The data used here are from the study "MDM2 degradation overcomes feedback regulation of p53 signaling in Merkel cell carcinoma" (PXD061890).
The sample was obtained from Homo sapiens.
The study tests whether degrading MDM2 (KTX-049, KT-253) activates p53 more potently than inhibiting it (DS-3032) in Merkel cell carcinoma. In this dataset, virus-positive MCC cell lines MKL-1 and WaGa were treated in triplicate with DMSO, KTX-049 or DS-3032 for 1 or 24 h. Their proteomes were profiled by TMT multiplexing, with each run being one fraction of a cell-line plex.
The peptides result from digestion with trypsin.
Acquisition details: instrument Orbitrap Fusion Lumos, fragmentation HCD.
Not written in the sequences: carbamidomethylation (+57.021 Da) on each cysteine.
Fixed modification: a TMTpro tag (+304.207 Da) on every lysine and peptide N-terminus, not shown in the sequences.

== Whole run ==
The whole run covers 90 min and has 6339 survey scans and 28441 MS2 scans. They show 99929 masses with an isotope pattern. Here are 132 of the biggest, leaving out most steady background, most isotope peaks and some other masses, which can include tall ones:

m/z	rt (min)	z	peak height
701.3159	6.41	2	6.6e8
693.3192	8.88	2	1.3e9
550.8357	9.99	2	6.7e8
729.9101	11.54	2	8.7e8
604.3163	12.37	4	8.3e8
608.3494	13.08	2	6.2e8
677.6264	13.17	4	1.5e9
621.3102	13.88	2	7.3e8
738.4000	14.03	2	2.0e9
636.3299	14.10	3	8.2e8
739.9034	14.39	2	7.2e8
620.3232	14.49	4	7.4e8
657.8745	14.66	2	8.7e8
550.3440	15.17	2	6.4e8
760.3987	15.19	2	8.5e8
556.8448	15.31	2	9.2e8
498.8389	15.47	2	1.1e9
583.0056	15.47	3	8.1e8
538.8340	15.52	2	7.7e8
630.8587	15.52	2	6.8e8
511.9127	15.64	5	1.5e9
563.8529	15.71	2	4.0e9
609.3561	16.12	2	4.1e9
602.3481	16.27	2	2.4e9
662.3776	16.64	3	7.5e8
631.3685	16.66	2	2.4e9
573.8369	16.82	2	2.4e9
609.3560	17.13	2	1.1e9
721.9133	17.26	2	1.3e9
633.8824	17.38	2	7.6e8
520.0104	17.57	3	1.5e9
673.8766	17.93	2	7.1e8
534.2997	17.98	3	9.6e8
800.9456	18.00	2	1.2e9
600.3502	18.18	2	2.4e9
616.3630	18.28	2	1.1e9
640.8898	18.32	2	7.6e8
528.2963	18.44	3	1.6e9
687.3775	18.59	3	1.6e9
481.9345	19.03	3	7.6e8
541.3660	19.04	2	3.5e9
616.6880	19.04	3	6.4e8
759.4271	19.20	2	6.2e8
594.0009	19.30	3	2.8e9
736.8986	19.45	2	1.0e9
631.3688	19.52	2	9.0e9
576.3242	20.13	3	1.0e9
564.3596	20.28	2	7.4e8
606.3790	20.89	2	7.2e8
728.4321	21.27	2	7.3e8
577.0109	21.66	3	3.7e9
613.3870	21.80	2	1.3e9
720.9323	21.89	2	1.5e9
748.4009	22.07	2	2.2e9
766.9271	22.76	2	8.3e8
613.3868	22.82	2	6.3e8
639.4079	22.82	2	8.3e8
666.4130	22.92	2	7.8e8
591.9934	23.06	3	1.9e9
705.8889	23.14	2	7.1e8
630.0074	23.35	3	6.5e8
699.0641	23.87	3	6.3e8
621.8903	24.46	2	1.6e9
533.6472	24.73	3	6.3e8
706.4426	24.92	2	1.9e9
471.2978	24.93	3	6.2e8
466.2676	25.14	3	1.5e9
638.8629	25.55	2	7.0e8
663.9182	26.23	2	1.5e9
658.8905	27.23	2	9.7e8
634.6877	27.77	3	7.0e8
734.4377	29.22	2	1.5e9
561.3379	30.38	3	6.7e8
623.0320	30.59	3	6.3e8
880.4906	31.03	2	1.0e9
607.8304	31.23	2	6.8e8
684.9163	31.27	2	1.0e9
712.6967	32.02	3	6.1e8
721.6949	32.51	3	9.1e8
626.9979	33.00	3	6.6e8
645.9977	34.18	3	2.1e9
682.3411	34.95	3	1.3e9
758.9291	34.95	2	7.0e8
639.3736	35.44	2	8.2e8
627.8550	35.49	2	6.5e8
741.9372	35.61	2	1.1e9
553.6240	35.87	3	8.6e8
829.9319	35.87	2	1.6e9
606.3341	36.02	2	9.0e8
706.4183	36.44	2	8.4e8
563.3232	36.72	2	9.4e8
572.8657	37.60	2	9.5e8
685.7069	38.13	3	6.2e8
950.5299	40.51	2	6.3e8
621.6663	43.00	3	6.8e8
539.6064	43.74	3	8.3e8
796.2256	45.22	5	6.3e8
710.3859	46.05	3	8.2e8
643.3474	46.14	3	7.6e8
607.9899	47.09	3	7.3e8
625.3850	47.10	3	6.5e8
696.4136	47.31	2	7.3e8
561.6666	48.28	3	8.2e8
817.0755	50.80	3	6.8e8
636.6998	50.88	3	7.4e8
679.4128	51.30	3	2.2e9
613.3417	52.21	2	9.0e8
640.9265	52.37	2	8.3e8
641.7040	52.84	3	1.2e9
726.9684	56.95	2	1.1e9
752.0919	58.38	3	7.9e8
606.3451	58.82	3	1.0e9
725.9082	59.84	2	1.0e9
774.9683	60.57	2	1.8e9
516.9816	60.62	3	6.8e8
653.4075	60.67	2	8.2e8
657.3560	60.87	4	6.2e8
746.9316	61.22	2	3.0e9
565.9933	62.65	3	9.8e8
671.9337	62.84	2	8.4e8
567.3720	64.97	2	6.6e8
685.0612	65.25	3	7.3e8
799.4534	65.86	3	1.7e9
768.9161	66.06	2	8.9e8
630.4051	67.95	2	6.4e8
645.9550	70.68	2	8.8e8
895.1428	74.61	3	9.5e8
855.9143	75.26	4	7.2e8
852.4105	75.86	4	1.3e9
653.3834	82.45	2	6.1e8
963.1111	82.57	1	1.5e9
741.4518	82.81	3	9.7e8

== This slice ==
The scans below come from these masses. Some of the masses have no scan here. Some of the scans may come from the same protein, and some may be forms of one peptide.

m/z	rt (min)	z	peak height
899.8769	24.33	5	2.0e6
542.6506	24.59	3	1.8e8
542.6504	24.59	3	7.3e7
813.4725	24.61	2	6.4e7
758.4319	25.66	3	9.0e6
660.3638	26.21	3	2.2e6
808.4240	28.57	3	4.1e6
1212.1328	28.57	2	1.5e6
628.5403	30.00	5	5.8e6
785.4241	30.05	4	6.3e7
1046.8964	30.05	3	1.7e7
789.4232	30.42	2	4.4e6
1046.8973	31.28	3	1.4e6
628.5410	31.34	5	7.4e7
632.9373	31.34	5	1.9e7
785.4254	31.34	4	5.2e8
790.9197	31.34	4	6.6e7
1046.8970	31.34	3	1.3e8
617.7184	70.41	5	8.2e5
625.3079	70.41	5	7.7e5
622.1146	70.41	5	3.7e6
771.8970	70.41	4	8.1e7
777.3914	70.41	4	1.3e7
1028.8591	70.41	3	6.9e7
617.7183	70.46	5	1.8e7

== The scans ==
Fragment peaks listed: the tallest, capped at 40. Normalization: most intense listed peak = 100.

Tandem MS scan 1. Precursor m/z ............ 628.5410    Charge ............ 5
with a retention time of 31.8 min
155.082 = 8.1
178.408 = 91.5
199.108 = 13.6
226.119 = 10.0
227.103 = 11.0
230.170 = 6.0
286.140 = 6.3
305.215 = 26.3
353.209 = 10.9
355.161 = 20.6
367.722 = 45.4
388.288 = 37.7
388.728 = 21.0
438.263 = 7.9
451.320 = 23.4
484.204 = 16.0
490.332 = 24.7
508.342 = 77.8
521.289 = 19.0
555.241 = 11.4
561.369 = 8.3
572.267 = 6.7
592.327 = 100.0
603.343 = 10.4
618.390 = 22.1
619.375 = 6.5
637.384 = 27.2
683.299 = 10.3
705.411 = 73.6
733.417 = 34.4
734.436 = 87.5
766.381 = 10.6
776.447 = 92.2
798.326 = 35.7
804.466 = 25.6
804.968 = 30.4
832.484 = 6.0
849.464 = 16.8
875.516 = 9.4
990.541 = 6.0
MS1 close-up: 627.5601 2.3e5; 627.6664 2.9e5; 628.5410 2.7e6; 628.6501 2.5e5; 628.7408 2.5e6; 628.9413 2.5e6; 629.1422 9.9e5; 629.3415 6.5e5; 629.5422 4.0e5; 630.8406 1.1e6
Best match: SEALAVDGAGKPGAEEAQDPEGK, high
Peak assignments: b3 (592.33); b5 (776.45); y4 (734.44); y2 (508.34); b4 (705.41); y4++ (367.72); b11++ M+1 (804.97); y3 (637.38); tag ion (305.22); b11++ (804.47); y2-H2O (490.33); y1 (451.32); internal GAGK (618.39); internal PGAE (355.16); b2 (521.29); y5 (849.46); internal PGAEE (484.20); internal PE-CO (199.11); internal PGAEEA (555.24); internal PE (227.10); y12++ (766.38); internal PGA (226.12); b6 (875.52); internal AGK (561.37); internal PG (155.08); y3-H2O (619.38); internal AVD (286.14); b7 (990.54)

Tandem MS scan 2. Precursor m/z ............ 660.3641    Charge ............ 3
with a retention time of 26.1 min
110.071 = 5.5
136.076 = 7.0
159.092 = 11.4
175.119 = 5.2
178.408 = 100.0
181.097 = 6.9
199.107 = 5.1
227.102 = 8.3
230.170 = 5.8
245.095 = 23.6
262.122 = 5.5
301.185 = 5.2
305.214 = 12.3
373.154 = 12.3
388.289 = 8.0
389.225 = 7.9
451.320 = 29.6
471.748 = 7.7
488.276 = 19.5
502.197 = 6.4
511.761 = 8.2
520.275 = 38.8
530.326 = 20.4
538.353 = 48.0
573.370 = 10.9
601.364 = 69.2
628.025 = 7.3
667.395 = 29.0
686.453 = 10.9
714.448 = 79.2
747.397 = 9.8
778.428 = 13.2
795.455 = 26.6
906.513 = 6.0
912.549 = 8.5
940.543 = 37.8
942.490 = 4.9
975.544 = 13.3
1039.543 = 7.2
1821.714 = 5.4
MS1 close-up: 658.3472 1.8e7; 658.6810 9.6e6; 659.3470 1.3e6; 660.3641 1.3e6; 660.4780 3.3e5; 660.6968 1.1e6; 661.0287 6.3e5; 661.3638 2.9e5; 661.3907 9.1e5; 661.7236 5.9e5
Best match: PQALPEPM[Oxidation]QESK, high
Peak assignments: b4 (714.45); b3 (601.36); y2 (538.35); y6++ (520.28); b6 (940.54); y1 (451.32); y3 (667.40); y4 (795.46); internal PM[Oxidation] (245.10); b2 (530.33); y6-CH4SO++ (488.28); y6-CH4SO (975.54); y4-NH3 (778.43); tag ion (305.21); internal PM[Oxidation]Q (373.15); a4 (686.45); a3 (573.37); a6 (912.55); internal PE (227.10); y6-NH3++ (511.76); y4-H2O++ (389.23); y5++ (471.75); y6 (1039.54); internal EPM[Oxidation]Q (502.20); internal PE-CO (199.11); y5 (942.49)

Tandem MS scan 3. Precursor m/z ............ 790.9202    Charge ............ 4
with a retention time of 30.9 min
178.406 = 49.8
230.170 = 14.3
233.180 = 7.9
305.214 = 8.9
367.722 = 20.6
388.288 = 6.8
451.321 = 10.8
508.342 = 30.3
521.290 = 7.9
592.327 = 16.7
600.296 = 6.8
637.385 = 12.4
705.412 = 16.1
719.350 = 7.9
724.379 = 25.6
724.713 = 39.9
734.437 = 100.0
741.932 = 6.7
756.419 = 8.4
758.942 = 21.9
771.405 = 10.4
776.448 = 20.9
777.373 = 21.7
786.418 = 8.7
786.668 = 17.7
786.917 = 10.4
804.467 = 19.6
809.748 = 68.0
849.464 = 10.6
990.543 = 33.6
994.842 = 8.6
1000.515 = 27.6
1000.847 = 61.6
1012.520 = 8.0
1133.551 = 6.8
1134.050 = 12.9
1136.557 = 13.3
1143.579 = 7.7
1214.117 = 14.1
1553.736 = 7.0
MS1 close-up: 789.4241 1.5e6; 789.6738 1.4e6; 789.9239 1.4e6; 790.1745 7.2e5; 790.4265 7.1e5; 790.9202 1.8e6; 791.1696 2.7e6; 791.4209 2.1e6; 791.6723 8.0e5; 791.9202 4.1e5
Compared with scan 1, this peptide measures about 21.98 Da heavier. The peaks in common include scan 1's b7, b11++, y1, y2, y3, y4, y4++ and y5. Moved by the same mass, divided by the ion's charge: scan 1's y12++ to 777.37.
Best match: SEALAVDGAGKPGAEEAQDPEGK, carrying a sodium ion in place of a proton (+21.982 Da) at an undetermined site, fairly high
Peak assignments: y4 (734.44); y16+++ M+1 (724.71); b7 (990.54); y2 (508.34); y16+++ (724.38); y12++ (777.37); b5 (776.45); y4++ (367.72); b11++ (804.47); parent-NH3++++ (786.67); b3 (592.33); b4 (705.41); b19++ (1214.12); y3 (637.39); y1 (451.32); y5 (849.46); parent-NH3++++ M+1 (786.92); tag ion (305.21); parent-H2O++++ (786.42); b2 (521.29); y17++ (1143.58); y12 (1553.74); y8++ (600.30)

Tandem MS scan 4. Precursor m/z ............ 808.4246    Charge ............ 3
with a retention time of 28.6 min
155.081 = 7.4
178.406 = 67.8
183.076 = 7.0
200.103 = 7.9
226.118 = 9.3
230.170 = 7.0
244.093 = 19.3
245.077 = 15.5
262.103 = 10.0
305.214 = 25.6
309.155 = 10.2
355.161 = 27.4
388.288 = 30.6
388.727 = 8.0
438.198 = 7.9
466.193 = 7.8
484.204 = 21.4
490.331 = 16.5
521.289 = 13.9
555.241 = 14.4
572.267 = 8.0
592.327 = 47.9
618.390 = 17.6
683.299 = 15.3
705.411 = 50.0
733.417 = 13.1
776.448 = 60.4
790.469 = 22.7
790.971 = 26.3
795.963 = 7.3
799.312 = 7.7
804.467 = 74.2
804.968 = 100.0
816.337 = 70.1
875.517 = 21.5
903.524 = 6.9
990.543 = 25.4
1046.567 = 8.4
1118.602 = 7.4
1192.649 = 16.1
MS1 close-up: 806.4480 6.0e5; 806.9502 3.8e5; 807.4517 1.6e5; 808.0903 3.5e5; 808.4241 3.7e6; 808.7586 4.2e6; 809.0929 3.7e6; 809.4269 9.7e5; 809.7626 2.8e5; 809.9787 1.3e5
Relative to scan 1, the neutral mass is about 715.42 Da lighter. Recurring here: scan 1's b2, b3, b4, b5, b6, b7 and b11++.
Best match: SEALAVDGAGKPGAEEAQD, high
Peak assignments: b11++ M+1 (804.97); b11++ (804.47); y8 (816.34); b5 (776.45); b4 (705.41); b3 (592.33); internal PGAE (355.16); tag ion (305.21); b7 (990.54); b6 (875.52); internal PGAEE (484.20); y2-H2O (244.09); internal GAGK (618.39); internal GK (490.33); y2-NH3 (245.08); internal PGAEEA (555.24); b2 (521.29); y2 (262.10); internal PGA (226.12); internal AQ (200.10); y8-NH3 (799.31); b9 (1118.60); internal PG (155.08)

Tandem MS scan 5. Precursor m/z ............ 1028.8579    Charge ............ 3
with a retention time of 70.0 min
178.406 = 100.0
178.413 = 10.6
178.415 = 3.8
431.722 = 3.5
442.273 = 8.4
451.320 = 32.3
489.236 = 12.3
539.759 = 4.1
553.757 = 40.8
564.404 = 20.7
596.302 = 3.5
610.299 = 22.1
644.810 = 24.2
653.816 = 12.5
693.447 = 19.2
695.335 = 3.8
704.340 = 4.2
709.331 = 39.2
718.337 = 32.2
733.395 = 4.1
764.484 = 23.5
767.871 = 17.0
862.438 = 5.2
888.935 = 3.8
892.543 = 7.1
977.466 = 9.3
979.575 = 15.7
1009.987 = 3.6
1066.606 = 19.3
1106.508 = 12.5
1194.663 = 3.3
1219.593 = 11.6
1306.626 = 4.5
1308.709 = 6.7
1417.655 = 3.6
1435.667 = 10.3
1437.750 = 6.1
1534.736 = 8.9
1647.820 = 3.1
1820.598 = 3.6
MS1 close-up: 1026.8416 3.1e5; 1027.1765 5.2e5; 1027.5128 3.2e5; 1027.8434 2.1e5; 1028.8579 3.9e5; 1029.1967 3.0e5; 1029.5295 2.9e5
Best match: HSGFEDELSEVLENQSSQAELK, high
Peak assignments: b7++ (553.76); b10-H2O++ (709.33); y1 (451.32); b10++ (718.34); b9-H2O++ (644.81); y4 (764.48); b8++ (610.30); y2 (564.40); y7 (1066.61); y3 (693.45); b11++ (767.87); y6 (979.58); b7 (1106.51); b9++ (653.82); b6++ (489.24); b8 (1219.59); b10 (1435.67); b6 (977.47); b11 (1534.74); b1 (442.27); y5 (892.54); y9 (1308.71); y10 (1437.75); b5 (862.44); b9 (1306.63); b4 (733.40); b13++ (888.94); b15++ (1009.99); b10-H2O (1417.66); b5++ (431.72); y8 (1194.66); b12 (1647.82)

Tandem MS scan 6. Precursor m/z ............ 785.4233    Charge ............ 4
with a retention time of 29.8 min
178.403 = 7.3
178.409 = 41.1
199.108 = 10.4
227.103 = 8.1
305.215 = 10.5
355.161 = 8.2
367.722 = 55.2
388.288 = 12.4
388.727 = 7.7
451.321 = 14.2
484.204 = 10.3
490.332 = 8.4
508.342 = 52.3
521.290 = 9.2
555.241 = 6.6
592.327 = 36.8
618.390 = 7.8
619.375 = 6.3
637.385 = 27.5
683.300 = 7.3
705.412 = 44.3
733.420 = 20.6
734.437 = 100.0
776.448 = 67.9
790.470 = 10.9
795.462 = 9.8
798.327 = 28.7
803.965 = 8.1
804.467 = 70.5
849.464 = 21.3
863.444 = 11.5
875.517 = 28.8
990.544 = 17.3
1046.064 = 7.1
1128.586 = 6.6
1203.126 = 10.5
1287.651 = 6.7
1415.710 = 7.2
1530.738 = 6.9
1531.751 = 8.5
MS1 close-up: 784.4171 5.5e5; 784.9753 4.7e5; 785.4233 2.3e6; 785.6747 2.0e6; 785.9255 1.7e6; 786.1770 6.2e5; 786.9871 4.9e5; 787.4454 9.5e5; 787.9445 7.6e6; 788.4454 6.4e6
Same neutral mass as scan 1, at another charge, but 2 min earlier. Recurring here: that scan's b7, b11++, y1, y2, y3, y4, y4++ and y5.
Best match: SEALAVDGAGKPGAEEAQDPEGK, high
Peak assignments: y4 (734.44); b11++ (804.47); b5 (776.45); y4++ (367.72); y2 (508.34); b4 (705.41); b3 (592.33); b6 (875.52); y3 (637.39); y5 (849.46); b7 (990.54); y1 (451.32); tag ion (305.22); b19++ (1203.13); internal PE-CO (199.11); internal PGAEE (484.20); b11-H2O++ (795.46); b2 (521.29); y12 (1531.75); y2-H2O (490.33); internal PGAE (355.16); internal PE (227.10); internal GAGK (618.39); b16++ (1046.06); internal PGAEEA (555.24); y3-H2O (619.38)

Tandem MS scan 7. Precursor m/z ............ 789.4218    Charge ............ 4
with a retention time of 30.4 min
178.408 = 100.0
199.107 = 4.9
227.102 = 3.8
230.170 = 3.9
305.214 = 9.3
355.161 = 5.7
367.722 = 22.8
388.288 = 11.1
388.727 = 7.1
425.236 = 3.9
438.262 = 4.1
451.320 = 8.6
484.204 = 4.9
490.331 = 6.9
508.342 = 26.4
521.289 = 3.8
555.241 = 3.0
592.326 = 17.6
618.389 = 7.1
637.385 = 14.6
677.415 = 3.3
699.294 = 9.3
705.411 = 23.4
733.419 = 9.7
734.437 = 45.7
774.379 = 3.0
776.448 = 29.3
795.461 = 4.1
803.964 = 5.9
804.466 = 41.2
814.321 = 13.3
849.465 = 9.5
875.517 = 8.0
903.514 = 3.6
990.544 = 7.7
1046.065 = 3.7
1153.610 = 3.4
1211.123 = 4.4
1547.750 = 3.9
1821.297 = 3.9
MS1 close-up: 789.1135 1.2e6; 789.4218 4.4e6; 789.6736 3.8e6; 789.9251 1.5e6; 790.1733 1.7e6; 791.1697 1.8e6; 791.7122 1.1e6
Best match: no reliable match

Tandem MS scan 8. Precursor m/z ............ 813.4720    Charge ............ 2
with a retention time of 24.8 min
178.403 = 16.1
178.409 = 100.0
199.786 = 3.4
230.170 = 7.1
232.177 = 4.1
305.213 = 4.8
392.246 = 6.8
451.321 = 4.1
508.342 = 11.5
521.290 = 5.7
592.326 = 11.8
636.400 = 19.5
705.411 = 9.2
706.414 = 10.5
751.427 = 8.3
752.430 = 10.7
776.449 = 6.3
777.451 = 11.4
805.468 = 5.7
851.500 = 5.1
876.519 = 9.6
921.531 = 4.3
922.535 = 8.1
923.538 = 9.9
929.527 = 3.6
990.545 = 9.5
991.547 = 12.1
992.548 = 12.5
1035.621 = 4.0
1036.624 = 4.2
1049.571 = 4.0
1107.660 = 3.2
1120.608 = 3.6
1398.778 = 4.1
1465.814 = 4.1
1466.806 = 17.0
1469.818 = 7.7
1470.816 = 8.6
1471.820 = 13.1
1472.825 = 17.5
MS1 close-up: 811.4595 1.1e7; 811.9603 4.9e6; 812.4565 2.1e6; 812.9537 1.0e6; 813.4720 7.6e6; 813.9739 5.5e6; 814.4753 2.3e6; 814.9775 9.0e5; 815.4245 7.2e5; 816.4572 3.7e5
Relative to scan 4, this peptide measures about 797.32 Da lighter. Recurring here: that scan's b2, b3, b4, b5 and b7.
Best match: SEALAVDGAGK, high
Peak assignments: y4 (636.40); b3 (592.33); y2 (508.34); b7 (990.55); b4 (705.41); y5 (751.43); b1 (392.25); b5 (776.45); b2 (521.29); tag ion (305.21); y7 (921.53); y1 (451.32)

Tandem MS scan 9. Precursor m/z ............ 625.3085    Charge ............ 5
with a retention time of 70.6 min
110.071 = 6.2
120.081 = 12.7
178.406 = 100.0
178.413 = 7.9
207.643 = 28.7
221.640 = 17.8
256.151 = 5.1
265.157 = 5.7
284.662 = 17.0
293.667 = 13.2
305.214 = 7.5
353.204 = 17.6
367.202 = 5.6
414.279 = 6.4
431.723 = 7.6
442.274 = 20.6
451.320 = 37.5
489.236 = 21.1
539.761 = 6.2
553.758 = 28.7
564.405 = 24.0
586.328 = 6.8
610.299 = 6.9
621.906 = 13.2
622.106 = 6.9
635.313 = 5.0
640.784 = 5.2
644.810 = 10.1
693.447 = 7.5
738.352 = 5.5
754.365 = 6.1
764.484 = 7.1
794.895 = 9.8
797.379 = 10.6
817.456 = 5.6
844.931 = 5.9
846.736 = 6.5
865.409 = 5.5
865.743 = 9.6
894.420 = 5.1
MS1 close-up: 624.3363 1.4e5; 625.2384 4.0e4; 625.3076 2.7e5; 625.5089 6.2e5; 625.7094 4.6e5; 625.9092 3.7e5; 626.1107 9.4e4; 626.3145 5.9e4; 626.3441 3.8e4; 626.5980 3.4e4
Against scan 5, this peptide measures about 37.95 Da heavier. Shared peaks include that scan's b5++, b6++, b7++, b8++, y1, y2, y3 and y4.
Best match: HSGFEDELSEVLENQSSQAELK, carrying a calcium ion in place of two protons (+37.947 Da) at an undetermined site, fairly high
Peak assignments: y1 (451.32); b7++ (553.76); y2 (564.41); b6++ (489.24); b1 (442.27); b1++ (221.64); b3-H2O++ (284.66); parent-NH3^5 (621.91); b3++ (293.67); F immonium (120.08); b9-H2O++ (644.81); y11++ (794.90); b5++ (431.72); tag ion (305.21); y3 (693.45); y4 (764.48); parent-NH3^5 M+1 (622.11); b8++ (610.30); b3 (586.33); a1 (414.28); H immonium (110.07); b2++ (265.16); b4++ (367.20); y10++ (738.35); b2-H2O++ (256.15)

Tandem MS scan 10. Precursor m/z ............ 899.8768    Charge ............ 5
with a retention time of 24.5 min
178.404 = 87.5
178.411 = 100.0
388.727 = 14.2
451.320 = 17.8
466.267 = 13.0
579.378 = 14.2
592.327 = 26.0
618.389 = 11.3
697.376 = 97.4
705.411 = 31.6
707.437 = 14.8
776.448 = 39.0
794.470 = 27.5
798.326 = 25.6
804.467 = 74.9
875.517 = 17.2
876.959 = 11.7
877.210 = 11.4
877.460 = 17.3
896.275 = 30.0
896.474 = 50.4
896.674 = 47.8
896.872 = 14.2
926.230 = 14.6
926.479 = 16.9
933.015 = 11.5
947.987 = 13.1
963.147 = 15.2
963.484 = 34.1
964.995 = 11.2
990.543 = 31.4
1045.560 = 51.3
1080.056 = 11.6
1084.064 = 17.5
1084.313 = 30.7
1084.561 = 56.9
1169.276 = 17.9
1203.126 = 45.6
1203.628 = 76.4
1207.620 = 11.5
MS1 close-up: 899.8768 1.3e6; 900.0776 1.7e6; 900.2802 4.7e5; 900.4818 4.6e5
Best match: SEALAVDGAGKPGAEEAQDPEGKGEQEHSQQK isolated at M+1, fairly high
Peak assignments: y13+++ (697.38); b19++ M+1 (1203.63); b11++ (804.47); y13++ (1045.56); parent-NH3^5 M+1 (896.47); parent-NH3^5 M+2 (896.67); b19++ (1203.13); b5 (776.45); y21+++ M+1 (963.48); b4 (705.41); b7 (990.54); parent-NH3^5 (896.28); y4 (794.47); b3 (592.33); y1 (451.32); b6 (875.52); y21+++ (963.15); y3 (707.44); y2 (579.38); parent-NH3^5 M+3 (896.87); y5++ (466.27); internal GAGK (618.39)

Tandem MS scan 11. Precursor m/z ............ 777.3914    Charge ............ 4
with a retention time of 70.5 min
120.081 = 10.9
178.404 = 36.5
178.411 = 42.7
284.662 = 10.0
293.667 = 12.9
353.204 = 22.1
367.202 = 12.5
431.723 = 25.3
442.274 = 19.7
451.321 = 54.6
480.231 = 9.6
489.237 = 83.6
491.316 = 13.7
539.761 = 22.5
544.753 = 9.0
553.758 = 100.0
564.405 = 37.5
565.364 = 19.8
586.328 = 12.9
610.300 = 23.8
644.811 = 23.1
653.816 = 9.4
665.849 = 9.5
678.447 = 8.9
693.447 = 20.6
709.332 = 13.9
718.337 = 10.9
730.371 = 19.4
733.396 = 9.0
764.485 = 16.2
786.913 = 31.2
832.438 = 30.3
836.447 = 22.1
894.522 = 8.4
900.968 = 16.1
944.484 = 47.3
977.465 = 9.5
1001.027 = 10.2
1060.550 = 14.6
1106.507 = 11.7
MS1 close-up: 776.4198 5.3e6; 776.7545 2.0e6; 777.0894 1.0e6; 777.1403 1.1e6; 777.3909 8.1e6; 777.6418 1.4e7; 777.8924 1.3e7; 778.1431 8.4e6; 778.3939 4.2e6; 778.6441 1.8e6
Against scan 5, this peptide measures about 21.98 Da heavier. Shared peaks include that scan's b7++, b8++, b9++, b10++, y1, y2, y3 and y4.
Best match: HSGFEDELSEVLENQSSQAELK + a sodium ion in place of a proton (+21.982 Da) (site open), fairly high
Peak assignments: b7++ (553.76); b6++ (489.24); y1 (451.32); y14++ (944.48); y2 (564.41); y11++ (786.91); b5++ (431.72); b8++ (610.30); b9-H2O++ (644.81); y12++ (836.45); y3 (693.45); b1 (442.27); y10++ (730.37); y4 (764.49); y13++ (900.97); b10-H2O++ (709.33); b3 (586.33); b3++ (293.67); b4++ (367.20); b7 (1106.51); F immonium (120.08); b10++ (718.34); y15++ (1001.03); b3-H2O++ (284.66); b6-H2O++ (480.23); b6 (977.47); b9++ (653.82); b7-H2O++ (544.75); b4 (733.40)

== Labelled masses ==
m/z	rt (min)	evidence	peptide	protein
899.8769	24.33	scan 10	SEALAVDGAGKPGAEEAQDPEGKGEQEHSQQK isolated at M+1	CHGA
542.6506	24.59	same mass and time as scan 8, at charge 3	SEALAVDGAGK	CHGA
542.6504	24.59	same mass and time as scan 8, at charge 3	SEALAVDGAGK	CHGA
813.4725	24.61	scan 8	SEALAVDGAGK	CHGA
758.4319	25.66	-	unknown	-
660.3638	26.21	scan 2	PQALPEPM[Oxidation]QESK	CHGA
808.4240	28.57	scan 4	SEALAVDGAGKPGAEEAQD	CHGA
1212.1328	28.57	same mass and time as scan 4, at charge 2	SEALAVDGAGKPGAEEAQD	CHGA
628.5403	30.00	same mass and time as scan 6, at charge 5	SEALAVDGAGKPGAEEAQDPEGK	CHGA
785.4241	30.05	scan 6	SEALAVDGAGKPGAEEAQDPEGK	CHGA
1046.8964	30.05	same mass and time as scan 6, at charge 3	SEALAVDGAGKPGAEEAQDPEGK	CHGA
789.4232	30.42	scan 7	unknown	-
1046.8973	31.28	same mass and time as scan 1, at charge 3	SEALAVDGAGKPGAEEAQDPEGK	CHGA
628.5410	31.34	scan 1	SEALAVDGAGKPGAEEAQDPEGK	CHGA
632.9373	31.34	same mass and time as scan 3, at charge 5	SEALAVDGAGKPGAEEAQDPEGK plus a sodium ion in place of a proton (+21.982 Da), site not determined	CHGA
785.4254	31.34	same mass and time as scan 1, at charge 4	SEALAVDGAGKPGAEEAQDPEGK	CHGA
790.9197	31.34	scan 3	SEALAVDGAGKPGAEEAQDPEGK with a sodium ion in place of a proton (+21.982 Da) (unlocalised)	CHGA
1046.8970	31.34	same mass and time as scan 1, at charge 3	SEALAVDGAGKPGAEEAQDPEGK	CHGA
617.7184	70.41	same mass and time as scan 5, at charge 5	HSGFEDELSEVLENQSSQAELK	CHGA
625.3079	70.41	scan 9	HSGFEDELSEVLENQSSQAELK and a calcium ion in place of two protons (+37.947 Da), position not fixed by the fragments	CHGA
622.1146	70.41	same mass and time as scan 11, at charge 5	HSGFEDELSEVLENQSSQAELK with a sodium ion in place of a proton (+21.982 Da); the site is not settled	CHGA
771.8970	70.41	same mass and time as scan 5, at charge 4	HSGFEDELSEVLENQSSQAELK	CHGA
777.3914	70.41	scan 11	HSGFEDELSEVLENQSSQAELK with a sodium ion in place of a proton (+21.982 Da); the site is not settled	CHGA
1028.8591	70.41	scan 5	HSGFEDELSEVLENQSSQAELK	CHGA
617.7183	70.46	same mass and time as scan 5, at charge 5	HSGFEDELSEVLENQSSQAELK	CHGA

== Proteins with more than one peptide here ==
- Scans 1, 2, 3, 4, 5, 6, 8, 9, 10 and 11: 6 peptides of Chromogranin-A (CHGA, P10645). These scans cover residues 97-118, 151-162 and 272-303 of its 457 residues.